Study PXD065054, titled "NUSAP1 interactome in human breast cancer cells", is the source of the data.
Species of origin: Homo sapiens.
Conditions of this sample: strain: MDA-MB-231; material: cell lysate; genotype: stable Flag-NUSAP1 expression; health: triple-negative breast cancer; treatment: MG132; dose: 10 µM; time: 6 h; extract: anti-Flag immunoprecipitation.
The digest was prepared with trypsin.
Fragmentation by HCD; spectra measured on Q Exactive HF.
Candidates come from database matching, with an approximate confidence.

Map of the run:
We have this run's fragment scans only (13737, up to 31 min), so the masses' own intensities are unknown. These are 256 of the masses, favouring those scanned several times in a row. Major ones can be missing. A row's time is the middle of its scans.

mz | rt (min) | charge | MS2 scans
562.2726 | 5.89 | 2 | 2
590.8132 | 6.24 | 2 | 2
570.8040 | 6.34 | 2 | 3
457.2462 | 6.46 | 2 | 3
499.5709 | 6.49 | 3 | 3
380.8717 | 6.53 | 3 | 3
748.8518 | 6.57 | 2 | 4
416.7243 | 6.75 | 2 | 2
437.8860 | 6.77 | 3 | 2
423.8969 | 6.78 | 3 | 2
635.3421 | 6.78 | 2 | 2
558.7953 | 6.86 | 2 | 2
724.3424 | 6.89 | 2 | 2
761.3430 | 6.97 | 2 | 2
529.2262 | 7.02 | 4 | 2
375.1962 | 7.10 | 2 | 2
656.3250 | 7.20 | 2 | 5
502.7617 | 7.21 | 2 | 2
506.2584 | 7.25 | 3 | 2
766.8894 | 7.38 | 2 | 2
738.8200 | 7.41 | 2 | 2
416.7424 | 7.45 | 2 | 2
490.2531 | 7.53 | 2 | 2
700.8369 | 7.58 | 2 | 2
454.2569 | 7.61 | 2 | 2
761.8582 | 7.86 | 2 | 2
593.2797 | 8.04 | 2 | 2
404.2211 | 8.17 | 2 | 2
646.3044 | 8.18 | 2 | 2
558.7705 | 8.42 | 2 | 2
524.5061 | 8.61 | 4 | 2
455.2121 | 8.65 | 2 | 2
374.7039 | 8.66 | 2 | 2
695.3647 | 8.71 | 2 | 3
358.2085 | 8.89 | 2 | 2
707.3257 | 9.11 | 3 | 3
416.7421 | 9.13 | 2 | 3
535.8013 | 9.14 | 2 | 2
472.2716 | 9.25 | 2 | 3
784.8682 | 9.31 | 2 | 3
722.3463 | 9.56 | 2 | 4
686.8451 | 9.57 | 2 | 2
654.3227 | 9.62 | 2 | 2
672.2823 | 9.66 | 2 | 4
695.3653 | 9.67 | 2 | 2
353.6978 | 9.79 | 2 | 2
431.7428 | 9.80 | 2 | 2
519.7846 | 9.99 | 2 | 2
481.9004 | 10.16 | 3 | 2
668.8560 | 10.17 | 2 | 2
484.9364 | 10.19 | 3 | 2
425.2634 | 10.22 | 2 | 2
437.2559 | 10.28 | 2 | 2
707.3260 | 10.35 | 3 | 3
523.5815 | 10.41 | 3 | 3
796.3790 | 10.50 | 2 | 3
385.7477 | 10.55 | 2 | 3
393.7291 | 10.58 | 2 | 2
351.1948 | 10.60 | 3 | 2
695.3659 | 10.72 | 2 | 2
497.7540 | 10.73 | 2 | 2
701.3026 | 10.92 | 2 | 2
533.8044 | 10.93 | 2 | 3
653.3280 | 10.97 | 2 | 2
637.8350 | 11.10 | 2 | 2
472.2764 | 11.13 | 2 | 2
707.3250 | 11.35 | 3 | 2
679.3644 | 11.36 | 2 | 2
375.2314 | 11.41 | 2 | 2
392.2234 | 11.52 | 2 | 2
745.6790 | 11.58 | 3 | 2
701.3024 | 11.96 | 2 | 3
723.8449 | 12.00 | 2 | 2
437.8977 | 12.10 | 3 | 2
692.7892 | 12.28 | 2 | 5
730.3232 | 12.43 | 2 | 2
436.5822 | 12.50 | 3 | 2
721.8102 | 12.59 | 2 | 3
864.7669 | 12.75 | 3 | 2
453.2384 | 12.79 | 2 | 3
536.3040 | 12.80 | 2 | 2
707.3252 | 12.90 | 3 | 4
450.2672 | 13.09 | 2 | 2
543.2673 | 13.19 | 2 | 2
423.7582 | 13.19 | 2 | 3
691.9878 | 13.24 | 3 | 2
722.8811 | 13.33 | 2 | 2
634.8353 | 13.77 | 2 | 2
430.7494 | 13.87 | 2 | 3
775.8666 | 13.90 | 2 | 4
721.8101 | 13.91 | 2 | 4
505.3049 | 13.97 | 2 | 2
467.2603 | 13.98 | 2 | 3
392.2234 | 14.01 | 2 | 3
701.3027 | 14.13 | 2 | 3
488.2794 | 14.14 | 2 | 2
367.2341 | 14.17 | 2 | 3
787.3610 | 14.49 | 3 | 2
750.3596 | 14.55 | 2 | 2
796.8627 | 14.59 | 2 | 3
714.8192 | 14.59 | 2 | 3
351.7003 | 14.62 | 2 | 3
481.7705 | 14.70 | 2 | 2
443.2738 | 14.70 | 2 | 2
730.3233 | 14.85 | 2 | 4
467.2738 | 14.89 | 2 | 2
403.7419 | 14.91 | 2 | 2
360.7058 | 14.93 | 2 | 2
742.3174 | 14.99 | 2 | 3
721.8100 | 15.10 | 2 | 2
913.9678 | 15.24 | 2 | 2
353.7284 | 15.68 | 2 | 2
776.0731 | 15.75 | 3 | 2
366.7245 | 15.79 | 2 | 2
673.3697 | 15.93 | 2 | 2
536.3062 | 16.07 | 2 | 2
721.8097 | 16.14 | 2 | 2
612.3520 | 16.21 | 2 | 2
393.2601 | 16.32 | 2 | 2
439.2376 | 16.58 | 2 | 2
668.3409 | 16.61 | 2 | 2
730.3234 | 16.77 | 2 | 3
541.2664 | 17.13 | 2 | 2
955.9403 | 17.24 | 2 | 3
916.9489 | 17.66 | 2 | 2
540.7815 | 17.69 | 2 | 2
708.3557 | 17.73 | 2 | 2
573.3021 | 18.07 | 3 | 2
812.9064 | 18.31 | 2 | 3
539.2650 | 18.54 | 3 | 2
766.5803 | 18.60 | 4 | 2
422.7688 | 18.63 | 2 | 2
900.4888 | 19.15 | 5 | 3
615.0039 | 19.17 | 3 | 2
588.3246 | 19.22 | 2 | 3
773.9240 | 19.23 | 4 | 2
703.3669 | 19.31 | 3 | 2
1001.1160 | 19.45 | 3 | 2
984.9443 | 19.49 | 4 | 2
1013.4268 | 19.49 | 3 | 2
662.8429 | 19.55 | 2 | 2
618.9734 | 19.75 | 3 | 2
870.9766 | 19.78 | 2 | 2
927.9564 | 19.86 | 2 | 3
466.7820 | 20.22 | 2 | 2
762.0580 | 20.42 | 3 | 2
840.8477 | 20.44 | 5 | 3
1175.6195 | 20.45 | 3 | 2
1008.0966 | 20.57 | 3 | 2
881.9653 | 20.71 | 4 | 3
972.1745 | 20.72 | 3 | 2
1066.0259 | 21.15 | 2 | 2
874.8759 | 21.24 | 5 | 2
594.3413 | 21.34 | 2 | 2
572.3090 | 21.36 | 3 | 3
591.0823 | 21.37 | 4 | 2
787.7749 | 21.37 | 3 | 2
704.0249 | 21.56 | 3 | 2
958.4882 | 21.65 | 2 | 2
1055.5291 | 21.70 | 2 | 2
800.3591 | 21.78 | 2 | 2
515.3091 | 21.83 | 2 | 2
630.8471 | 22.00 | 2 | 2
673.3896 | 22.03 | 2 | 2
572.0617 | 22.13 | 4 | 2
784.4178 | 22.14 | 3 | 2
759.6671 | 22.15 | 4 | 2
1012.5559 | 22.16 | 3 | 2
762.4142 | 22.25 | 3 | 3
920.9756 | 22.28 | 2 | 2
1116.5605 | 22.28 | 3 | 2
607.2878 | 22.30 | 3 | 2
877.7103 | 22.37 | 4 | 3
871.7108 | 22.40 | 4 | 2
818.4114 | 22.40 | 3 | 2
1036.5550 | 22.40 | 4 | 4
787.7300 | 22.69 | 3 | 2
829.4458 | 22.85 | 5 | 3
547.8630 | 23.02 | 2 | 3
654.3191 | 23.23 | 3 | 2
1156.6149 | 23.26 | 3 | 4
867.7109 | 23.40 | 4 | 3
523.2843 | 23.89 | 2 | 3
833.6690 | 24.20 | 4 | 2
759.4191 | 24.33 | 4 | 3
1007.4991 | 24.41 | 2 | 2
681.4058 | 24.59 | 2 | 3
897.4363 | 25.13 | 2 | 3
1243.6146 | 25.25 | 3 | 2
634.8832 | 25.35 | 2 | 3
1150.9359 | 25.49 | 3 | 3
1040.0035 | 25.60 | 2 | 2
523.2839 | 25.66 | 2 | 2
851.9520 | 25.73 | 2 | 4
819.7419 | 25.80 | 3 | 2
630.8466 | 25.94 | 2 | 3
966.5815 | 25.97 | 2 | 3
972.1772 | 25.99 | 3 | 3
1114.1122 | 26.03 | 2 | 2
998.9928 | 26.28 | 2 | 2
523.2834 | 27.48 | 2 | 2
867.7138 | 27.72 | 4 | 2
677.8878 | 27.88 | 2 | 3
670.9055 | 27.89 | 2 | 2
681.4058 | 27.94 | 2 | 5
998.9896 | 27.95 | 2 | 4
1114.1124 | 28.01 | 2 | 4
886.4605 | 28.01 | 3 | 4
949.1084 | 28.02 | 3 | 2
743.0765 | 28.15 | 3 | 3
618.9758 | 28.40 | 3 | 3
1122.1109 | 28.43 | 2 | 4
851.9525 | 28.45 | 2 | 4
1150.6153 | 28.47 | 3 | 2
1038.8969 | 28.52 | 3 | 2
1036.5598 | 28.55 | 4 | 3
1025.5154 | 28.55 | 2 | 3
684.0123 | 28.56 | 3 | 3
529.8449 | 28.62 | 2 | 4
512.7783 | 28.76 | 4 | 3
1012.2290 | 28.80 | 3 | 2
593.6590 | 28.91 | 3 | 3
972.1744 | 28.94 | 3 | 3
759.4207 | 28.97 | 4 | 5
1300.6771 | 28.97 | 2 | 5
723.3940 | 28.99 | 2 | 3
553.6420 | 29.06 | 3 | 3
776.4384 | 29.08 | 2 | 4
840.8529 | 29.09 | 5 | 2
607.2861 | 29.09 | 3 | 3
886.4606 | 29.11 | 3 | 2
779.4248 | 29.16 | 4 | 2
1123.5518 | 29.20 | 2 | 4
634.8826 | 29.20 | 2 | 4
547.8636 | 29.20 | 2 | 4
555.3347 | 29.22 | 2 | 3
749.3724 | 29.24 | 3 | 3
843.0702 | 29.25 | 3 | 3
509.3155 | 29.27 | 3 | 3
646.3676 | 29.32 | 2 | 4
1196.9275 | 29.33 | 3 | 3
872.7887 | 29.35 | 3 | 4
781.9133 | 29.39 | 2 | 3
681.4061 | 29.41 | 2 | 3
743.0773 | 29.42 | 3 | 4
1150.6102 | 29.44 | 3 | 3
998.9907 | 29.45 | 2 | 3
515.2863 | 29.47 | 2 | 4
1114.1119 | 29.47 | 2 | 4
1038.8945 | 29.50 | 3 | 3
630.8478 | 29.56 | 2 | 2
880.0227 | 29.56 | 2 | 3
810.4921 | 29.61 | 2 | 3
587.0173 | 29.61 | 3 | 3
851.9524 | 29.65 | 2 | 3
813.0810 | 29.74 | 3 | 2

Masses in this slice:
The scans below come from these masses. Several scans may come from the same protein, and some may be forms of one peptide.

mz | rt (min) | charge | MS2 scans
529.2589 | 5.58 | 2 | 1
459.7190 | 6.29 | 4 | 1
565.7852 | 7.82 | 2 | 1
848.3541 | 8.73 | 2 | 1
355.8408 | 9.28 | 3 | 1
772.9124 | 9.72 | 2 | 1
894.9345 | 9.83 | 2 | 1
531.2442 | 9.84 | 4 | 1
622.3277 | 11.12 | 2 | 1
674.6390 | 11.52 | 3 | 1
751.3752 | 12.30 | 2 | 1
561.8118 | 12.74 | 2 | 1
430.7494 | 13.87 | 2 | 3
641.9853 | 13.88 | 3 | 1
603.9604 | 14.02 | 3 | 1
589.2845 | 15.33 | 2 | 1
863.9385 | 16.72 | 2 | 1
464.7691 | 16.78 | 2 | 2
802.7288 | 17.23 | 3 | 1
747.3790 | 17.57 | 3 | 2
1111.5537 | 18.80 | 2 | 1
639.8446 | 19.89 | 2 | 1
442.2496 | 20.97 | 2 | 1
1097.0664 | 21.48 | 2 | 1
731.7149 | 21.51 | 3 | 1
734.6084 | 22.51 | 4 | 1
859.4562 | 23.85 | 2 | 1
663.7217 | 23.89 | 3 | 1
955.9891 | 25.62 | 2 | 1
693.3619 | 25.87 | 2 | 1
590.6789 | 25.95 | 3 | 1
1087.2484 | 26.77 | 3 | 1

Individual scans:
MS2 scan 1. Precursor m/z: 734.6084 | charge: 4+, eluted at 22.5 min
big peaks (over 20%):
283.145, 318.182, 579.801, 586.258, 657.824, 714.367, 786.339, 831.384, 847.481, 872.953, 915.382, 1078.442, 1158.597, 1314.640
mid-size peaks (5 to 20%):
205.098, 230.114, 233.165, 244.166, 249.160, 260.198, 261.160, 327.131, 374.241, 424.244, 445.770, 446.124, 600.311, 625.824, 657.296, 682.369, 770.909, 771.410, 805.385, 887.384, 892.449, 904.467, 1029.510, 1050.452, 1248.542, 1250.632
Matched peaks: y(2) +LK = 260.198; y(3) +N = 374.241; y(4) 2+ +L = 244.166; y(7) +EEM[Oxidation] = 892.449; y(8) +H = 1029.510; y(10) 2+ +GL = 600.311; y(11) +N[Deamidated] = 1314.640; y(11) 2+ = 657.824; y(12) 2+ +L = 714.367; y(13) 2+ +I = 770.909; y(15) 2+ +GF = 872.953; b(5) = 586.258; b(6) +A = 657.296; b(7) +E = 786.339; b(8) +E = 915.382; b(9) +Y = 1078.442; b(11) +LG = 1248.542; y(11)-CH4SO 2+ = 625.824; y(12)-CH4SO 2+ = 682.369; a(8) = 887.384; a(9) = 1050.452; GF internal = 205.098; FI-CO internal = 233.165; FI internal = 261.160; LGF internal = 318.182; y(13) 2+ 13C = 771.410
Suggested sequence: GRQEDAEEYLGFILN[Deamidated]GLHEEM[Oxidation]LNLK [almost certain, 99%]
Protein: Ubiquitin carboxyl-terminal hydrolase 10 (USP10, Q14694)

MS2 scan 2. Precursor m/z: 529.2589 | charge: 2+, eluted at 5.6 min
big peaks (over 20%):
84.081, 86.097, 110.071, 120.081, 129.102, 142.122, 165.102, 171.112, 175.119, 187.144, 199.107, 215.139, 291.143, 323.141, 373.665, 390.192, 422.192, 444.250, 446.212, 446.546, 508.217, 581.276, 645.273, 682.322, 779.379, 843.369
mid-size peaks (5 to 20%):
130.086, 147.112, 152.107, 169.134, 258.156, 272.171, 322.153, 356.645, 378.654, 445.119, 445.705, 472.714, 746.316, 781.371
Matched peaks: y(1) +R = 175.119; y(2) +M[Oxidation] = 322.153; y(4) +GE = 508.217; y(5) +H = 645.273; y(5) 2+ = 323.141; y(6) +T = 746.316; y(6) 2+ = 373.665; y(7) +P = 843.369; y(7) 2+ = 422.192; y(8) 2+ +T = 472.714; b(2) +LT = 215.139; y(2)-CH4SO = 258.156; y(5)-CH4SO = 581.276; y(5)-CH4SO 2+ = 291.143; y(6)-CH4SO = 682.322; y(7)-CH4SO = 779.379; y(7)-CH4SO 2+ = 390.192; a(2) = 187.144; TP-CO internal = 171.112; TP internal = 199.107; immonium L/I = 86.097; immonium H = 110.071
Suggested sequence: LTPTHGEM[Oxidation]R [almost certain, 99%]
Protein: ATP-binding cassette sub-family F member 1 (ABCF1, Q8NE71)

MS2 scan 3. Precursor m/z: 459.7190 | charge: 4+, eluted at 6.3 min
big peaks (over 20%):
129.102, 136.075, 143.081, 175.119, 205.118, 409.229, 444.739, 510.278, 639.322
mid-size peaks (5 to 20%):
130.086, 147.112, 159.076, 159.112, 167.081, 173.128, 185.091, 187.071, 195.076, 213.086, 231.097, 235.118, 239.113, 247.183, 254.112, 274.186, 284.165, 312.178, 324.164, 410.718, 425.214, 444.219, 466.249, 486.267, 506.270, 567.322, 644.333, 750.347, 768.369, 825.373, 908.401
Matched peaks: y(1) +R = 175.119; y(2) +H = 312.178; y(3) +P = 409.229; y(3) 2+ = 205.118; y(4) +T = 510.278; y(5) +E = 639.322; y(6) +E = 768.369; b(2) +AA = 143.081; y(6)-H2O = 750.347; AS internal = 159.076; GE internal = 187.071; TE-H2O internal = 213.086; TE internal = 231.097; PH internal = 235.118; HT internal = 239.113; SVH internal = 324.164; SVHT internal = 425.214
Suggested sequence: AASVHTVGEDTEETPHR [almost certain, 99%]
Protein: Ribonucleases P/MRP protein subunit POP1 (POP1, Q99575)

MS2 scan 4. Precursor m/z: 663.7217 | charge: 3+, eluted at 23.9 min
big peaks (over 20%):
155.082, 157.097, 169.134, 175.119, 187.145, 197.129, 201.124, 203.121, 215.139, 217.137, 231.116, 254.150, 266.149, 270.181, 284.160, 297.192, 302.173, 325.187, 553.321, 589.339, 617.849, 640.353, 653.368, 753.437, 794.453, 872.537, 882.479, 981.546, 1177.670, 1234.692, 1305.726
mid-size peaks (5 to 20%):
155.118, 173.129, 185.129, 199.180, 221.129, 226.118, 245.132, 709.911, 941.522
Matched peaks: y(1) +R = 175.119; y(4) +HQL = 553.321; y(5) +S = 640.353; y(6) +I = 753.437; y(7) +E = 882.479; y(8) +V = 981.546; y(10) +PV = 1177.670; y(10) 2+ = 589.339; y(11) +G = 1234.692; y(11) 2+ = 617.849; y(12) +A = 1305.726; y(12) 2+ = 653.368; y(13) 2+ +I = 709.911; b(2) +GV = 157.097; b(3) +L = 270.181; GP internal = 155.082; PV-CO internal = 169.134; LS-CO internal = 173.129; IA internal = 185.129; TL-CO internal = 187.145; PV internal = 197.129; LS internal = 201.124; TL internal = 215.139; AGP internal = 226.118; GPV internal = 254.150; LST-H2O internal = 284.160; LST internal = 302.173; AGPV internal = 325.187
Suggested sequence: GVLSTLIAGPVVEISHQLR [almost certain, 99%]
Protein: Condensin-2 complex subunit G2 (NCAPG2, Q86XI2)

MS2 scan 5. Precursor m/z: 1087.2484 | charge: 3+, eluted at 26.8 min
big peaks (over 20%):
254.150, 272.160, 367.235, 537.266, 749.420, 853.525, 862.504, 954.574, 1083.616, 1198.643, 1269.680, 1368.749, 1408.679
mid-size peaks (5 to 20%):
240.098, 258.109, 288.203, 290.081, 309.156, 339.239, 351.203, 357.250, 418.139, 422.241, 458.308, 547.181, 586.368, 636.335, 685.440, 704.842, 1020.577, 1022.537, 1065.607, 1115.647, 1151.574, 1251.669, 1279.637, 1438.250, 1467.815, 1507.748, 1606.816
Matched peaks: y(2) +LR = 288.203; y(4) +AV = 458.308; y(5) +Q = 586.368; y(6) +V = 685.440; y(8) +PA = 853.525; y(9) +T = 954.574; y(10) +E = 1083.616; y(11) +D = 1198.643; y(12) +A = 1269.680; y(13) +V = 1368.749; y(14) +V = 1467.815; y(26) 2+ = 1438.250; b(3) +ALS = 272.160; b(10) = 1020.577; y(10)-H2O = 1065.607; y(12)-H2O = 1251.669; b(3)-H2O = 254.150; b(4)-H2O = 367.235; b(11)-H2O = 1115.647; EQ-H2O internal = 240.098; EQ internal = 258.109; C[Carbamidomethyl]E internal = 290.081; PPN internal = 309.156; C[Carbamidomethyl]EQ internal = 418.139; IPPN internal = 422.241; PPNID internal = 537.266; C[Carbamidomethyl]EQE internal = 547.181; PPNIDV internal = 636.335
Suggested sequence: ALSIPPNIDVLLC[Carbamidomethyl]EQEVVADETPAVQAVLR [highly likely, 90%]
Protein: ATP-binding cassette sub-family F member 1 (ABCF1, Q8NE71)

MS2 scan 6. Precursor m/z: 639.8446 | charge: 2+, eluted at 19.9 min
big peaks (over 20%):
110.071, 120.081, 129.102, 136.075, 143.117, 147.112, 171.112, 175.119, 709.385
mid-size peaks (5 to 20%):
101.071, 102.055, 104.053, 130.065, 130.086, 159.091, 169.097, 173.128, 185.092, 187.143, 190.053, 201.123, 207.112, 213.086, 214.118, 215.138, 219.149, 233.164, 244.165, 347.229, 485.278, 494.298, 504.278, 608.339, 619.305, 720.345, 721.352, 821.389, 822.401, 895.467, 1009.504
Matched peaks: y(1) +K = 147.112; y(3) +SL = 347.229; y(4) +F = 494.298; y(5) +N = 608.339; y(6) +T = 709.385; y(7) +W = 895.467; y(8) +N = 1009.504; b(2) +VA = 171.112; y(1)-H2O = 129.102; y(1)-NH3 = 130.086; a(2) = 143.117; SL-CO internal = 173.128; SL internal = 201.123; VN internal = 214.118; immonium F = 120.081; immonium W = 159.091
Suggested sequence: VAVNWTNFSLK [almost certain, 99%]
Protein: Protein FAM193B (FAM193B, Q96PV7)

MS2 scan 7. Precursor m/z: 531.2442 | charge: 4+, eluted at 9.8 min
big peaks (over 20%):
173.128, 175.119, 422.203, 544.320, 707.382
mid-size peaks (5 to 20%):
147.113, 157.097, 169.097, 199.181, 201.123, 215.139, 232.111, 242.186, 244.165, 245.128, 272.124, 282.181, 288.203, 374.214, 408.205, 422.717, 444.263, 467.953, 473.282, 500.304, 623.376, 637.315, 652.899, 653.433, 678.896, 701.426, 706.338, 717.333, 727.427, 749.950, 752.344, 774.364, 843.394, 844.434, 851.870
Matched peaks: y(1) +R = 175.119; y(3) +QA = 374.214; y(4) +V = 473.282; y(5) +A = 544.320; y(6) +Y = 707.382; y(7) +H = 844.434; y(11) 2+ = 637.315; y(13) 2+ +DD = 752.344; b(2) +SL = 201.123; a(2) = 173.128; GV internal = 157.097; GVD internal = 272.124
Suggested sequence: SLGVDM[Oxidation]DDKDDAHYAVQAR [almost certain, 99%]
Protein: GTP-binding protein 4 (GTPBP4, Q9BZE4)

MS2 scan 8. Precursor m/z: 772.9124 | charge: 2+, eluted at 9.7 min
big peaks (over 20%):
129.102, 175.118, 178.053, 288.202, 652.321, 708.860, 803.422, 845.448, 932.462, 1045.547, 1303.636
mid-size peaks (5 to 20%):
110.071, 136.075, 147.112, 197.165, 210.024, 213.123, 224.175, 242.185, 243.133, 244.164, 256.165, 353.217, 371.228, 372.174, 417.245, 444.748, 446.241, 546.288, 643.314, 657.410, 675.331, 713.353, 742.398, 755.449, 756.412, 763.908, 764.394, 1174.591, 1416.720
Matched peaks: y(1) +R = 175.118; y(2) +L = 288.202; y(3) +E = 417.245; y(4) +E = 546.288; y(5) +E = 675.331; y(6) +K = 803.422; y(7) +E = 932.462; y(8) +L = 1045.547; y(9) +E = 1174.591; y(10) +E = 1303.636; y(10) 2+ = 652.321; y(11) +L = 1416.720; y(11) 2+ = 708.860; b(2) +KL = 242.185; b(3) +E = 371.228; b(6) +ELE = 742.398; y(10)-H2O 2+ = 643.314; b(2)-H2O = 224.175; b(3)-H2O = 353.217; parent-H2O 2+ = 763.908; parent-NH3 2+ = 764.394; LE internal = 243.133; LEE internal = 372.174
Suggested sequence: KLEELEKEEELR [almost certain, 99%]
Protein: GTP-binding protein 4 (GTPBP4, Q9BZE4)

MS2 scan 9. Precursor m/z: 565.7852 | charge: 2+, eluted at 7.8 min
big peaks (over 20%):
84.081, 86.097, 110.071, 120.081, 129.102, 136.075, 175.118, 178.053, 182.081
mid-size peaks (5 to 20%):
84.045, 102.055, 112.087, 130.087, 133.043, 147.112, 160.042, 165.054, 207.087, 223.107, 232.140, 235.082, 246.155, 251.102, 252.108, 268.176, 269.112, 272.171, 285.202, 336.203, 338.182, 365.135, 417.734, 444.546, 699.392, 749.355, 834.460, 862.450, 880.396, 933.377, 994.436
Matched peaks: y(1) +Y = 182.081; y(2) +S = 269.112; b(2) +KR = 285.202; b(6) = 699.392; b(7) +Y = 862.450; y(2)-H2O = 251.102; b(2)-NH3 = 268.176; a(7) = 834.460; immonium K-NH3 = 84.081; immonium R-NH3 = 112.087; immonium Y = 136.075
Suggested sequence: KRPPGYYSY [almost certain, 99%]
Protein: Ubiquitin carboxyl-terminal hydrolase 10 (USP10, Q14694)

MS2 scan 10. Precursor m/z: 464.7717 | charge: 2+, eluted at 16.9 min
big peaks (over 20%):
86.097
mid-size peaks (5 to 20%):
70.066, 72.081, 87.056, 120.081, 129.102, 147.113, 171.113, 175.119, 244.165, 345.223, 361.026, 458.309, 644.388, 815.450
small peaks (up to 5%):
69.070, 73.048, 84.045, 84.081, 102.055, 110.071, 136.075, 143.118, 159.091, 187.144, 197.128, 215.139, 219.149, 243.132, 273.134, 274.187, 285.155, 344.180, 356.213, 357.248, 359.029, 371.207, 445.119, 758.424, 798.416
Matched peaks: y(1) +R = 175.119; y(2) +V = 274.187; y(3) +A = 345.223; y(4) +L = 458.309; y(5) +W = 644.388; y(6) +N = 758.424; y(7) +G = 815.450; b(2) +LG = 171.113; b(3) +N = 285.155; y(6)-NH3 2+ = 371.207; y(7)-NH3 = 798.416; a(2) = 143.118; immonium V = 72.081; immonium L/I = 86.097; immonium N = 87.056; immonium W = 159.091
Suggested sequence: LGNWLAVR [almost certain, 99%]
Protein: Tight junction protein 2 (TJP2, Q9UDY2)

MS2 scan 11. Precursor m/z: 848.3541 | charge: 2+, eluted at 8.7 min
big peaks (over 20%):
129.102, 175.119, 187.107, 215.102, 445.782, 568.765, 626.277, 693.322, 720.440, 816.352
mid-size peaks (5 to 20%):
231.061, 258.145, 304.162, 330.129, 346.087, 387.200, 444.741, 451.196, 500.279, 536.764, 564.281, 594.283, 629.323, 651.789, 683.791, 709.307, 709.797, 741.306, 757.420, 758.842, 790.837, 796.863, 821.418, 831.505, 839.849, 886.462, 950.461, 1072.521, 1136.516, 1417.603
Matched peaks: y(1) +R = 175.119; y(2) +E = 304.162; y(3) +M[Oxidation] = 451.196; y(4) +L = 564.281; y(5) +E = 693.322; y(6) +K = 821.418; y(7) +E = 950.461; y(9) +GE = 1136.516; y(9) 2+ = 568.765; y(10) 2+ +D = 626.277; y(11) 2+ +D = 683.791; y(12) 2+ +D = 741.306; y(13) 2+ +V = 790.837; b(2) +DV = 215.102; b(3) +D = 330.129; y(3)-CH4SO = 387.200; y(4)-CH4SO = 500.279; y(5)-CH4SO = 629.323; y(6)-CH4SO = 757.420; y(7)-CH4SO = 886.462; y(9)-CH4SO = 1072.521; y(9)-CH4SO 2+ = 536.764; y(10)-CH4SO 2+ = 594.283; y(11)-CH4SO 2+ = 651.789; y(12)-CH4SO = 1417.603; y(12)-CH4SO 2+ = 709.307; y(13)-CH4SO 2+ = 758.842; a(2) = 187.107; parent-CH4SO 2+ = 816.352; DD internal = 231.061; EK internal = 258.145; DDD internal = 346.087
Suggested sequence: DVDDDGEEKELM[Oxidation]ER [almost certain, 99%]
Protein: ATP-binding cassette sub-family F member 1 (ABCF1, Q8NE71)

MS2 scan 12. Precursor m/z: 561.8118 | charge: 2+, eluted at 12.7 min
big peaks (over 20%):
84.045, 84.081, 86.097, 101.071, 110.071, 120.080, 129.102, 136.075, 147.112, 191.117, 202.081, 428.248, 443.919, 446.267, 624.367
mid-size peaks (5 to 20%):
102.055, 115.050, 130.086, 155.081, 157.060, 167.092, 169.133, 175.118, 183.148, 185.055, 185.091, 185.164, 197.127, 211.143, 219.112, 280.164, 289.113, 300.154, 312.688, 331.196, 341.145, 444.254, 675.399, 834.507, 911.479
Matched peaks: y(1) +K = 147.112; y(3) +PS = 331.196; y(4) +P = 428.248; y(6) +PV = 624.367; y(6) 2+ = 312.688; y(8) +PL = 834.507; b(2) +SN = 202.081; b(3) +S = 289.113; y(1)-H2O = 129.102; y(1)-NH3 = 130.086; b(2)-NH3 = 185.055; PV-CO internal = 169.133; PL-CO internal = 183.148; SP internal = 185.091; PV internal = 197.127; PL internal = 211.143; immonium K-NH3 = 84.081; immonium L/I = 86.097
Suggested sequence: SNSPLPVPPSK [almost certain, 99%]
Protein: Serine/arginine-rich splicing factor 6 (SRSF6, Q13247)

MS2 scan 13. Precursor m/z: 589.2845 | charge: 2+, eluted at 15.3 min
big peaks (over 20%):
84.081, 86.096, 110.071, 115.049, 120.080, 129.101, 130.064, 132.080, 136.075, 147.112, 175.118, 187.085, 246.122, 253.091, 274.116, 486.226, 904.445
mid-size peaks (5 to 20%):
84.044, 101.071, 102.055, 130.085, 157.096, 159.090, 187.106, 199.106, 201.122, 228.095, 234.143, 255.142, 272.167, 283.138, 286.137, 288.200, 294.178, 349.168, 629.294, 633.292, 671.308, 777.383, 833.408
Matched peaks: y(1) +K = 147.112; y(2) +S = 234.143; y(3) +D = 349.168; y(4) +H = 486.226; y(5) +F = 633.292; y(7) +SL = 833.408; y(8) +A = 904.445; b(2) +SW = 274.116; y(1)-H2O = 129.101; y(1)-NH3 = 130.085; a(2) = 246.122; SL internal = 201.122; HD internal = 253.091; immonium K-NH3 = 84.081; immonium L/I = 86.096; immonium H = 110.071; immonium F = 120.080; immonium W = 159.090
Suggested sequence: SWASLFHDSK [almost certain, 99%]
Protein: Ubiquitin carboxyl-terminal hydrolase 10 (USP10, Q14694)

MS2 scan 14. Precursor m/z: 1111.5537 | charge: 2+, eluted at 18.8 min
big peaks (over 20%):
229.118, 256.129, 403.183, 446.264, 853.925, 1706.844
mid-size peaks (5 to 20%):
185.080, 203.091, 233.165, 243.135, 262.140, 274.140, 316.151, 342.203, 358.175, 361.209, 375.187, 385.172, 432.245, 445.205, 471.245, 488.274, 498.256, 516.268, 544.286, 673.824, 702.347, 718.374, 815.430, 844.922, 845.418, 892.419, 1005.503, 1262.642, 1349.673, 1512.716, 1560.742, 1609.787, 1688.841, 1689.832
Matched peaks: y(2) +DK = 262.140; y(3) +V = 361.209; y(4) +A = 432.245; y(7) +GTQ = 718.374; y(8) +C[Propionamide] = 892.419; y(9) +L = 1005.503; y(12) +GTV = 1262.642; y(13) +S = 1349.673; y(15) +PY = 1609.787; y(16) +P = 1706.844; y(16) 2+ = 853.925; b(3) +SSV = 274.140; b(4) +E = 403.183; b(5) +L = 516.268; y(16)-H2O = 1688.841; y(16)-H2O 2+ = 844.922; y(16)-NH3 2+ = 845.418; b(3)-H2O = 256.129; b(4)-H2O = 385.172; b(5)-H2O = 498.256; a(4) = 375.187; a(5) = 488.274; VE internal = 229.118; EL internal = 243.135; SVE internal = 316.151; VEL internal = 342.203; PPY internal = 358.175; PPYS internal = 445.205; y(16)-H2O 13C = 1689.832
Suggested sequence: SSVELPPYSGTVLC[Propionamide]GTQAVDK [highly likely, 90%]
Protein: Ubiquitin carboxyl-terminal hydrolase 10 (USP10, Q14694)

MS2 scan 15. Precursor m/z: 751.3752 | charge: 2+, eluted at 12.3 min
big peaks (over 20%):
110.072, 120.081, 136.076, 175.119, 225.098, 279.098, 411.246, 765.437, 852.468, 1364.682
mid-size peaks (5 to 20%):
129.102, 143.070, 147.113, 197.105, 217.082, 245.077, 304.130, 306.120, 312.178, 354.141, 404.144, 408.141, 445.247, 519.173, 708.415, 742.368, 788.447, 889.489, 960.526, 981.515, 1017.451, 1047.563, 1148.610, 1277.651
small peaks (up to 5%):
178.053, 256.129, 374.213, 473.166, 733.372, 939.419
Matched peaks: y(1) +R = 175.119; y(4) +AAG = 374.213; y(8) = 788.447; y(9) +T = 889.489; y(9) 2+ = 445.247; y(10) +A = 960.526; y(11) +S = 1047.563; y(12) +T = 1148.610; y(13) +E = 1277.651; y(14) +S = 1364.682; b(2) +HS = 225.098; b(3) +E = 354.141; a(2) = 197.105; parent-H2O 2+ = 742.368; SE internal = 217.082; immonium H = 110.072
Suggested sequence: HSETSATALMVAAGR [almost certain, 99%]
Protein: 3'-5' RNA helicase YTHDC2 (YTHDC2, Q9H6S0)

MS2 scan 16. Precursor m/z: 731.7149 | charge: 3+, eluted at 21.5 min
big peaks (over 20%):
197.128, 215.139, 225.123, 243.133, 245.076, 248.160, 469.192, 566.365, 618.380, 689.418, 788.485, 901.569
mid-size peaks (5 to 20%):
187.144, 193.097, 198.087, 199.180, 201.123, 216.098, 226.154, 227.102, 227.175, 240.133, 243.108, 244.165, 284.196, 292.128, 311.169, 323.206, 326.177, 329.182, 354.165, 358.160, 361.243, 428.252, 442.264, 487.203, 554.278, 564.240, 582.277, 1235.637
Matched peaks: y(2) +TK = 248.160; y(3) +I = 361.243; y(6) +GSL = 618.380; y(7) +A = 689.418; y(8) +V = 788.485; y(9) +I = 901.569; b(2) +EL = 243.133; b(4) +ED = 487.203; b(2)-H2O = 225.123; b(3)-H2O = 354.165; b(4)-H2O = 469.192; b(5)-H2O = 582.277; a(2) = 215.139; NT-H2O internal = 198.087; LI-CO internal = 199.180; SL internal = 201.123; NT internal = 216.098; LI internal = 227.175; QN internal = 243.108; ED internal = 245.076; IVA internal = 284.196; YQ internal = 292.128; NTI-H2O internal = 311.169; NTI internal = 329.182; LED internal = 358.160; NTIV internal = 428.252
Suggested sequence: ELEDLEGYQNTIVAGSLITK [highly likely, 90%]
Protein: Pre-mRNA-processing factor 40 homolog A (PRPF40A, O75400)

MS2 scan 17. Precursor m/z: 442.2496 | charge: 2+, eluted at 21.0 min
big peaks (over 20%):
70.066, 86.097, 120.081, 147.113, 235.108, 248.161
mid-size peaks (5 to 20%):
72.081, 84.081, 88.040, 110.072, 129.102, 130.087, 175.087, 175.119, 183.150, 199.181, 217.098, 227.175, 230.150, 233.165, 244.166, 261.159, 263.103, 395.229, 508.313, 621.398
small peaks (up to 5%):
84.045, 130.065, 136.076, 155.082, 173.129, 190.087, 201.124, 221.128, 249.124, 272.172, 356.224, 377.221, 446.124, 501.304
Matched peaks: y(1) +K = 147.113; y(2) +T = 248.161; y(3) +F = 395.229; y(4) +L = 508.313; y(5) +I = 621.398; b(2) +DF = 263.103; y(1)-H2O = 129.102; y(1)-NH3 = 130.087; y(2)-H2O = 230.150; y(3)-H2O = 377.221; a(1) = 88.040; a(2) = 235.108; IL-CO internal = 199.181; FT-CO internal = 221.128; IL internal = 227.175; FI-CO internal = 233.165; FT internal = 249.124; FI internal = 261.159; immonium K-NH3 = 84.081; immonium L/I = 86.097; immonium F = 120.081
Suggested sequence: DFILFTK [almost certain, 99%]
Protein: ATPase MORC2 (MORC2, Q9Y6X9) (or a close relative)

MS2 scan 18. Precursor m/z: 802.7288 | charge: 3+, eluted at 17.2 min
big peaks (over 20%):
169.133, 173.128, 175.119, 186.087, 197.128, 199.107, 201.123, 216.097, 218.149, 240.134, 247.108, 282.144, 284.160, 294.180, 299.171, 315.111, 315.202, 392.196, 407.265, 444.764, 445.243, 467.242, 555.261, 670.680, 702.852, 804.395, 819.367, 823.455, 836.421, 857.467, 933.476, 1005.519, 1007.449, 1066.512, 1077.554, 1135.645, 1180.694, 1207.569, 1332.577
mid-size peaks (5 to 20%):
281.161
Matched peaks: no ion series assigned
Suggested sequence: no peptide assigned

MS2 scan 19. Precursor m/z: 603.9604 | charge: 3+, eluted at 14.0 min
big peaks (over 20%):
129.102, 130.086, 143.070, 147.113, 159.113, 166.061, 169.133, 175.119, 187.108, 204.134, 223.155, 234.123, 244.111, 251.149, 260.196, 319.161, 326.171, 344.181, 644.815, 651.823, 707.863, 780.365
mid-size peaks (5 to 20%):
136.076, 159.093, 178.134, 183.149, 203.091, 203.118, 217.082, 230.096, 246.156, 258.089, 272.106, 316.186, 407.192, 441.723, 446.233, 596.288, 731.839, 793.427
Matched peaks: y(1) +R = 175.119; y(10) 2+ = 651.823; y(11) 2+ +C[Carbamidomethyl] = 731.839; y(12) 2+ +P = 780.365; b(2) +LH = 251.149; a(2) = 223.155; PPPD internal = 407.192
Suggested sequence: LHPC[Carbamidomethyl]PPPDFFRPC[Propionamide]R [less likely, 35%] / none of these [more likely than not, 65%]
Protein: Nucleolar protein 6 (NOL6, Q9H6R4), if the peptide is right

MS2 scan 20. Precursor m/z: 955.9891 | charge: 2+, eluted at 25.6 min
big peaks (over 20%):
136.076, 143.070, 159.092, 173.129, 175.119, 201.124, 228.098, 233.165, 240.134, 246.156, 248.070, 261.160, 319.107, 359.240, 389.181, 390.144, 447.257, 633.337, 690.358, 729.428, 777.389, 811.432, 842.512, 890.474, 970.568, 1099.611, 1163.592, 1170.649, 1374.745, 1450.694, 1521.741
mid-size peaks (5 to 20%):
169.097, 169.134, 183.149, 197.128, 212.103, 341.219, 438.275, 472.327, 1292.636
Matched peaks: y(1) +R = 175.119; y(2) +A = 246.156; y(3) +I = 359.240; y(4) +I = 472.327; y(6) +QE = 729.428; y(7) +L = 842.512; y(8) +Q = 970.568; y(9) +E = 1099.611; y(10) +A = 1170.649; y(12) +GF = 1374.745; b(2) +LF = 261.160; a(2) = 233.165
Suggested sequence: LFEM[Oxidation]GFAEQLQEIIAR [almost certain, 99%]
Protein: ATP-dependent RNA helicase DDX54 (DDX54, Q8TDD1)

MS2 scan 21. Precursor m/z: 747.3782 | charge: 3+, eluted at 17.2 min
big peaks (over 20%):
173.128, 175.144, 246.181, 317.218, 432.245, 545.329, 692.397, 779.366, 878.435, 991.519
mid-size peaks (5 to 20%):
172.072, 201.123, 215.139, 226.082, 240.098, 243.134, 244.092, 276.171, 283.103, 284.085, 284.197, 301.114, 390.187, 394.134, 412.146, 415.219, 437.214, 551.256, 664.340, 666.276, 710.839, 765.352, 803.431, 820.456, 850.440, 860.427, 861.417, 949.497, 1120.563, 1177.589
Matched peaks: no ion series assigned
Suggested sequence: no peptide assigned

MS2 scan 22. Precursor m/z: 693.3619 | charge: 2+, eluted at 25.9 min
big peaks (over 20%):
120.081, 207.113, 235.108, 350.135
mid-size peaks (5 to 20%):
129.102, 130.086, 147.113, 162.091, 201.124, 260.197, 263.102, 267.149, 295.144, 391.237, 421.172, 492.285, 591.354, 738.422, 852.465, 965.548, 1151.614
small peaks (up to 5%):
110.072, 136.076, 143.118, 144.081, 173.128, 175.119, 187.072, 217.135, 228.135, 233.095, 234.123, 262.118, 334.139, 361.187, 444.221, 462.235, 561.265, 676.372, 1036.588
Matched peaks: y(1) +K = 147.113; y(2) +L = 260.197; y(3) +M = 391.237; y(4) +T = 492.285; y(5) +V = 591.354; y(6) +F = 738.422; y(7) +N = 852.465; y(8) +L = 965.548; y(9) +A = 1036.588; y(10) +D = 1151.614; b(2) +SF = 235.108; b(3) +D = 350.135; b(4) +A = 421.172; y(1)-H2O = 129.102; y(1)-NH3 = 130.086; a(2) = 207.113; VT-CO internal = 173.128; DA internal = 187.072; VT internal = 201.124; LN internal = 228.135; TM internal = 233.095; NF-CO internal = 234.123; NF internal = 262.118; FD internal = 263.102; FDA internal = 334.139; NFV internal = 361.187; NFVT internal = 462.235; immonium F = 120.081
Suggested sequence: SFDALNFVTMLK [almost certain, 99%]
Protein: 3'-5' RNA helicase YTHDC2 (YTHDC2, Q9H6S0)

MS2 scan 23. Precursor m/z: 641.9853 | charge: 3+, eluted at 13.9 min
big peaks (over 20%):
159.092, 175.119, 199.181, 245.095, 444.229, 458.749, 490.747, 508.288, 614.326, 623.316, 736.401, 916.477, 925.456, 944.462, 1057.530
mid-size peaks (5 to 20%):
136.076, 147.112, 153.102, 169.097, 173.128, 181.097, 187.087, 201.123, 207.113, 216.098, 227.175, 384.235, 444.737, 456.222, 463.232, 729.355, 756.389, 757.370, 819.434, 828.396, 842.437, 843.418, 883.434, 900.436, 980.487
Matched peaks: y(1) +R = 175.119; y(4) +SFV = 508.288; y(5) +D = 623.316; y(6) +I = 736.401; y(7) +M[Oxidation] = 883.434; y(8) +P = 980.487; y(8) 2+ = 490.747; b(3) +VQR = 384.235; b(6) +PC[Propionamide]T = 756.389; b(7) +S = 843.418; b(8) +T = 944.462; y(7)-CH4SO = 819.434; y(8)-CH4SO 2+ = 458.749
Suggested sequence: VQRPC[Propionamide]TSTPM[Oxidation]IDSFVR [more likely than not, 70%] / none of these [less likely, 30%]
Protein: Ubiquitin carboxyl-terminal hydrolase 10 (USP10, Q14694), if the peptide is right

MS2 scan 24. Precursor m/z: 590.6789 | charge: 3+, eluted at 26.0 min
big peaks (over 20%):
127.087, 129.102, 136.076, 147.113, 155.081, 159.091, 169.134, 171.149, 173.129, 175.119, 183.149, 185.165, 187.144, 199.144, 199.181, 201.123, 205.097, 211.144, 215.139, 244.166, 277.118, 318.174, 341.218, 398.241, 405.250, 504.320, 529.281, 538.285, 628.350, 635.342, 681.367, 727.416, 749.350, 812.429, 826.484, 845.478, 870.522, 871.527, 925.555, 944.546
Matched peaks: y(1) +K = 147.113; y(2) +P = 244.166; y(3) +P = 341.218; y(4) +G = 398.241; y(5) +M = 529.281; y(6) +V = 628.350; y(7) +V = 727.416; y(8) +V = 826.484; y(9) +V = 925.555; b(5) = 538.285; b(6) +P = 635.342; b(8) +PI = 845.478; b(9) +V = 944.546; y(1)-H2O = 129.102; GP-CO internal = 127.087; GP internal = 155.081; VV-CO internal = 171.149; PL-CO internal = 183.149; VV internal = 199.144; PL internal = 211.144; PPPI internal = 405.250; PPPIV internal = 504.320
Suggested sequence: TPLEPPPIVVVVMGPPK [highly likely, 95%]
Protein: Ribosome biogenesis protein BMS1 homolog (BMS1, Q14692)

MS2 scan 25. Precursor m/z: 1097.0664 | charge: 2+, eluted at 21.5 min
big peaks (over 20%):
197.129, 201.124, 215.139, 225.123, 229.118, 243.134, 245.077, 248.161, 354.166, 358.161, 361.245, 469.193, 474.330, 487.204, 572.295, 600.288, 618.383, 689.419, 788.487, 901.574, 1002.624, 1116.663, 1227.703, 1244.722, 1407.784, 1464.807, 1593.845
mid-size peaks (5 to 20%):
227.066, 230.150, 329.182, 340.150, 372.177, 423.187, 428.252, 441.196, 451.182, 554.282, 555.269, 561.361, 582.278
The same neutral mass as scan 16, at another charge and at about the same time. Recurring here: that scan's b(2), b(4), y(2), y(3), y(6), y(7), y(8) and y(9).
Matched peaks: y(2) +TK = 248.161; y(3) +I = 361.245; y(4) +L = 474.330; y(5) +S = 561.361; y(6) +G = 618.383; y(7) +A = 689.419; y(8) +V = 788.487; y(9) +I = 901.574; y(10) +T = 1002.624; y(11) +N = 1116.663; y(12) +Q = 1244.722; y(13) +Y = 1407.784; y(14) +G = 1464.807; y(15) +E = 1593.845; b(2) +EL = 243.134; b(3) +E = 372.177; b(4) +D = 487.204; b(5) +L = 600.288; y(2)-H2O = 230.150; y(12)-NH3 = 1227.703; b(2)-H2O = 225.123; b(3)-H2O = 354.166; b(4)-H2O = 469.193; b(5)-H2O = 582.278; a(2) = 215.139; a(5) = 572.295; SL internal = 201.124; ED-H2O internal = 227.066; DL internal = 229.118; ED internal = 245.077; NTI internal = 329.182; LED-H2O internal = 340.150; LED internal = 358.161; NTIV internal = 428.252
Suggested sequence: ELEDLEGYQNTIVAGSLITK [almost certain, 99%]
Protein: Pre-mRNA-processing factor 40 homolog A (PRPF40A, O75400)

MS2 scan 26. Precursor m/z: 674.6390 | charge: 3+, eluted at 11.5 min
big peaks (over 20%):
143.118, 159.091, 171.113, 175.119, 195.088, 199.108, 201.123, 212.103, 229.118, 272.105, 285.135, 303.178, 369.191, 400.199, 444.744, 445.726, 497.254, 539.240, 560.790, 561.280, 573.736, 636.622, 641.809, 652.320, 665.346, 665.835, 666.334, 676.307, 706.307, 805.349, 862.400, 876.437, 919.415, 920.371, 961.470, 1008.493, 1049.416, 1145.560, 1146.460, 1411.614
Matched peaks: y(1) +R = 175.119; y(4) +EAW = 561.280; y(5) +D = 676.307; y(6) +E = 805.349; y(7) +D = 920.371; y(8) +E = 1049.416; y(9) +P = 1146.460; y(9) 2+ = 573.736; y(12) +PPA = 1411.614; y(12) 2+ = 706.307; y(16) 3+ = 636.622; b(3) +GGP = 212.103; b(9) = 876.437; PC[Propionamide] internal = 272.105; PC[Propionamide]K internal = 400.199; PPC[Propionamide]K internal = 497.254; PC[Propionamide]KPPA internal = 665.346; immonium W = 159.091
Suggested sequence: GGPPC[Propionamide]KPPAPEDEDEAWR [more likely than not, 70%] / none of these [less likely, 30%]
Protein: Protein PRRC2A (PRRC2A, P48634), if the peptide is right

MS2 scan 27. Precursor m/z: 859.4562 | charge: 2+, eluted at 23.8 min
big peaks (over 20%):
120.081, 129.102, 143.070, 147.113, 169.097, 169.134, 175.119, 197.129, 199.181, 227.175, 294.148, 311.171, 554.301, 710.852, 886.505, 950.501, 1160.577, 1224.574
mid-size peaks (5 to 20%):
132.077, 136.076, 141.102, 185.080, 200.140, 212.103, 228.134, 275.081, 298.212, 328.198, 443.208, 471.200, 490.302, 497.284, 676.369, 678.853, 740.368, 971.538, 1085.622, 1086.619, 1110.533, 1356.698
Matched peaks: y(1) +K = 147.113; y(2) +M[Oxidation] = 294.148; y(4) +FL = 554.301; y(6) +AD = 740.368; y(8) +PI = 950.501; y(9) +C[Carbamidomethyl] = 1110.533; y(10) +N = 1224.574; y(12) 2+ +PV = 710.852; b(2) +LL = 227.175; b(3) +A = 298.212; y(1)-H2O = 129.102; y(4)-CH4SO = 490.302; y(6)-CH4SO = 676.369; y(8)-CH4SO = 886.505; y(10)-CH4SO = 1160.577; y(12)-CH4SO = 1356.698; y(12)-CH4SO 2+ = 678.853; a(2) = 199.181; AP-CO internal = 141.102; AP internal = 169.097; PV-CO internal = 169.134; PV internal = 197.129; NC[Carbamidomethyl] internal = 275.081; PVN internal = 311.171; PVNC[Carbamidomethyl] internal = 471.200; immonium F = 120.081
Suggested sequence: LLAPVNC[Carbamidomethyl]PIADFLM[Oxidation]K [almost certain, 99%]
Protein: 3'-5' RNA helicase YTHDC2 (YTHDC2, Q9H6S0)

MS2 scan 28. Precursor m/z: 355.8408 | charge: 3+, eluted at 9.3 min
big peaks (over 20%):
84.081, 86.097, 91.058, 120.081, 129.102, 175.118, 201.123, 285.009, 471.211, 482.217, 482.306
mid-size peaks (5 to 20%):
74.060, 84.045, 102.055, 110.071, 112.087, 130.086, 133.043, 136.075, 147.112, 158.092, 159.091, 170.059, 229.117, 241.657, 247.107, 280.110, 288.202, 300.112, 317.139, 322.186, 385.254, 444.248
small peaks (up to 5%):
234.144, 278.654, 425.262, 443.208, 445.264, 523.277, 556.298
Matched peaks: y(1) +R = 175.118; y(2) +F = 322.186; y(3) +C[Carbamidomethyl] = 482.217; b(2) +C[Carbamidomethyl]R = 317.139; b(4) +PG = 471.211; y(1)-NH3 = 158.092; b(2)-NH3 = 300.112; a(1) = 133.043; immonium L/I = 86.097; immonium R-NH3 = 112.087; immonium F = 120.081
Suggested sequence: C[Carbamidomethyl]RPGIC[Carbamidomethyl]FR [almost certain, 99%]
Protein: 3'-5' RNA helicase YTHDC2 (YTHDC2, Q9H6S0)

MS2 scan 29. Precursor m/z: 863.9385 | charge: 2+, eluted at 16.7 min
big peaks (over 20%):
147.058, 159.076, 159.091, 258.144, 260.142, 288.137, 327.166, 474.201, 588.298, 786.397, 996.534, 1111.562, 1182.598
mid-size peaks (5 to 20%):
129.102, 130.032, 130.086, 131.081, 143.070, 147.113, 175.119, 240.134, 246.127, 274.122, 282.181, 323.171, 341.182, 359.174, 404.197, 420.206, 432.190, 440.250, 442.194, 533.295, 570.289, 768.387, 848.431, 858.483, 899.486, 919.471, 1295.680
Matched peaks: y(1) +K = 147.113; y(5) = 588.298; y(7) +PT = 786.397; y(8) +L = 899.486; y(9) +P = 996.534; y(10) +D = 1111.562; y(11) +A = 1182.598; y(12) +I = 1295.680; b(2) +SA = 159.076; b(3) +V = 258.144; b(4) +C[Propionamide] = 432.190; y(1)-H2O = 129.102; y(1)-NH3 = 130.086; y(5)-H2O = 570.289; y(7)-H2O = 768.387; b(3)-H2O = 240.134; a(2) = 131.081; a(4) = 404.197; VC[Propionamide]-CO internal = 246.127; C[Propionamide]I-CO internal = 260.142; VC[Propionamide] internal = 274.122; C[Propionamide]I internal = 288.137; C[Propionamide]IA internal = 359.174; PSQE internal = 442.194; C[Propionamide]IAD internal = 474.201
Suggested sequence: SAVC[Propionamide]IADPLPTPSQEK [more likely than not, 75%] / none of these [less likely, 25%]
Protein: Ribonucleases P/MRP protein subunit POP1 (POP1, Q99575), if the peptide is right

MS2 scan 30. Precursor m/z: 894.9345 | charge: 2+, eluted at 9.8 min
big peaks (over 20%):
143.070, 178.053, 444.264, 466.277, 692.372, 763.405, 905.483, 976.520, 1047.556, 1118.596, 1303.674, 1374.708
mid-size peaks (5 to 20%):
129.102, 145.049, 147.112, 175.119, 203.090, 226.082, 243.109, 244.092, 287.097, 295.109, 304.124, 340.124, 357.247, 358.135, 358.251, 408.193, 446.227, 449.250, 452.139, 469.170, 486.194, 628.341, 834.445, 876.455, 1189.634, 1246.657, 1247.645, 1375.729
Matched peaks: y(1) +R = 175.119; y(4) +PPP = 466.277; y(6) +PE = 692.372; y(7) +A = 763.405; y(8) +A = 834.445; y(9) +A = 905.483; y(10) +A = 976.520; y(11) +A = 1047.556; y(12) +A = 1118.596; y(13) +A = 1189.634; y(14) +G = 1246.657; y(15) +G = 1303.674; y(16) +A = 1374.708; b(3) +GDN = 287.097; b(5) +QA = 486.194; y(4)-NH3 = 449.250; b(5)-NH3 = 469.170; NQ internal = 243.109; DNQ internal = 358.135
Suggested sequence: GDNQAGGAAAAAAAPEPPPR [almost certain, 99%]
Protein: Insulin receptor substrate 4 (IRS4, O14654)

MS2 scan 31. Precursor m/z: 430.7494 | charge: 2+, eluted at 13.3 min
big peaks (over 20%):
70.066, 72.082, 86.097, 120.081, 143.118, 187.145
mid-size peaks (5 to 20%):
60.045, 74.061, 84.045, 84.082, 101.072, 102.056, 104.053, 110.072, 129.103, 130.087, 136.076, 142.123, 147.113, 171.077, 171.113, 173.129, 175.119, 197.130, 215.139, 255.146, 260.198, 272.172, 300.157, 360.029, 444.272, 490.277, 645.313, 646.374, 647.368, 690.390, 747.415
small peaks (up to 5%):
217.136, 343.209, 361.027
Matched peaks: y(1) +K = 147.113; y(2) +L = 260.198; y(6) = 690.390; b(2) +VA = 171.113; y(1)-H2O = 129.103; y(1)-NH3 = 130.087; a(2) = 143.118; AVE internal = 300.157; immonium V = 72.082; immonium E-H2O = 84.045; immonium K-NH3 = 84.082; immonium L/I = 86.097; immonium E = 102.056; immonium M = 104.053
Suggested sequence: VAAVEMLK [more likely than not, 65%] / LTGVFAPR [less likely, 15%] / none of these [less likely, 20%]
More than one peptide fits the precursor and some of the fragments.
Protein: Unconventional myosin-Id (MYO1D, O94832), if the peptide is right

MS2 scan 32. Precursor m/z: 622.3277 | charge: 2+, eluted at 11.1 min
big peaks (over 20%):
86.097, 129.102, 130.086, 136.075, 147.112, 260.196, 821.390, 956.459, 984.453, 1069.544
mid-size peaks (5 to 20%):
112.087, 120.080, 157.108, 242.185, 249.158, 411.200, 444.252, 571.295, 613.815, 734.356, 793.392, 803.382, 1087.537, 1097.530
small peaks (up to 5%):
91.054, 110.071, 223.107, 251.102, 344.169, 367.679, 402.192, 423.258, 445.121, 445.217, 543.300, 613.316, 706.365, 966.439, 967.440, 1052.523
Matched peaks: y(1) +K = 147.112; y(2) +L = 260.196; y(3) +Y = 423.258; y(9) = 1087.537; b(5) = 571.295; b(6) +Y = 734.356; b(6) 2+ = 367.679; b(7) +S = 821.390; b(7) 2+ = 411.200; b(8) +Y = 984.453; b(9) +L = 1097.530; y(1)-H2O = 129.102; y(1)-NH3 = 130.086; y(2)-H2O = 242.185; b(7)-H2O = 803.382; b(7)-H2O 2+ = 402.192; b(8)-H2O = 966.439; a(5) = 543.300; a(6) = 706.365; a(7) = 793.392; a(8) = 956.459; a(9) = 1069.544; parent-H2O 2+ = 613.316; parent-NH3 2+ = 613.815; YS-CO internal = 223.107; YS internal = 251.102; immonium L/I = 86.097; immonium R-NH3 = 112.087; immonium Y = 136.075
Suggested sequence: RPPGYYSYLK [almost certain, 99%]
Protein: Ubiquitin carboxyl-terminal hydrolase 10 (USP10, Q14694)

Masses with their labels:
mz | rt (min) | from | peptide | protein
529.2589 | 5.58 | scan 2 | LTPTHGEM[Oxidation]R | ABCF1
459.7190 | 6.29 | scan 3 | AASVHTVGEDTEETPHR | POP1
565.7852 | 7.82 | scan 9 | KRPPGYYSY | USP10
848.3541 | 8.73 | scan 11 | DVDDDGEEKELM[Oxidation]ER | ABCF1
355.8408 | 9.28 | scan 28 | C[Carbamidomethyl]RPGIC[Carbamidomethyl]FR | YTHDC2
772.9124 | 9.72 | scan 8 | KLEELEKEEELR | GTPBP4
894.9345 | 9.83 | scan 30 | GDNQAGGAAAAAAAPEPPPR | IRS4
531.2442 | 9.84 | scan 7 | SLGVDM[Oxidation]DDKDDAHYAVQAR | GTPBP4
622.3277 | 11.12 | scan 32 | RPPGYYSYLK | USP10
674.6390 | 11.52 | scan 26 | GGPPC[Propionamide]KPPAPEDEDEAWR (uncertain) | PRRC2A, if the peptide is right
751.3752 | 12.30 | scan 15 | HSETSATALMVAAGR | YTHDC2
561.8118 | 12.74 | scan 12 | SNSPLPVPPSK | SRSF6
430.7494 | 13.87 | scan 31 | VAAVEMLK (uncertain) | MYO1D, if the peptide is right
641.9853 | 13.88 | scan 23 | VQRPC[Propionamide]TSTPM[Oxidation]IDSFVR (uncertain) | USP10, if the peptide is right
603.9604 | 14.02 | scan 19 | LHPC[Carbamidomethyl]PPPDFFRPC[Propionamide]R (only a guess) | NOL6, if the peptide is right
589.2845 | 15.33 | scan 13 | SWASLFHDSK | USP10
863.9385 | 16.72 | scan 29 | SAVC[Propionamide]IADPLPTPSQEK (uncertain) | POP1, if the peptide is right
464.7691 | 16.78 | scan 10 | LGNWLAVR | TJP2
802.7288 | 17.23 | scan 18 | unknown | -
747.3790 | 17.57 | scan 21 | unknown | -
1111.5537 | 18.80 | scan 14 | SSVELPPYSGTVLC[Propionamide]GTQAVDK | USP10
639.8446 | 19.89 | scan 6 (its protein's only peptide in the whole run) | VAVNWTNFSLK | FAM193B (rests on one peptide)
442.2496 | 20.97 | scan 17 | DFILFTK | MORC2 (or a close relative)
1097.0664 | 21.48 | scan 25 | ELEDLEGYQNTIVAGSLITK | PRPF40A
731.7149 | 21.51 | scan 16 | ELEDLEGYQNTIVAGSLITK | PRPF40A
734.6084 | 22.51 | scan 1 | GRQEDAEEYLGFILN[Deamidated]GLHEEM[Oxidation]LNLK | USP10
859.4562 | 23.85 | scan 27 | LLAPVNC[Carbamidomethyl]PIADFLM[Oxidation]K | YTHDC2
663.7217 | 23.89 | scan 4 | GVLSTLIAGPVVEISHQLR | NCAPG2
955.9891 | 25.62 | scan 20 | LFEM[Oxidation]GFAEQLQEIIAR | DDX54
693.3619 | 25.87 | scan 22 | SFDALNFVTMLK | YTHDC2
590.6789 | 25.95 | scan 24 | TPLEPPPIVVVVMGPPK | BMS1
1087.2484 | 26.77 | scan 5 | ALSIPPNIDVLLC[Carbamidomethyl]EQEVVADETPAVQAVLR | ABCF1

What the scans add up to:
- Scans 1, 9, 13, 14 and 32: 5 peptides of Ubiquitin carboxyl-terminal hydrolase 10 (USP10, Q14694). These scans cover residues 27-47, 154-164, 341-350 and 519-543 of its 798 residues. Scan 23 may belong here too.
- Scans 2, 5 and 11: 3 peptides of ATP-binding cassette sub-family F member 1 (ABCF1, Q8NE71). These scans cover residues 87-100, 353-382 and 675-683 of its 845 residues.
- Scans 7 and 8: 2 peptides of GTP-binding protein 4 (GTPBP4, Q9BZE4). These scans cover residues 449-460 and 526-544 of its 634 residues.
- Scans 15, 22, 27 and 28: 4 peptides of 3'-5' RNA helicase YTHDC2 (YTHDC2, Q9H6S0). These scans cover residues 503-517, 713-724, 743-750 and 782-796 of its 1430 residues.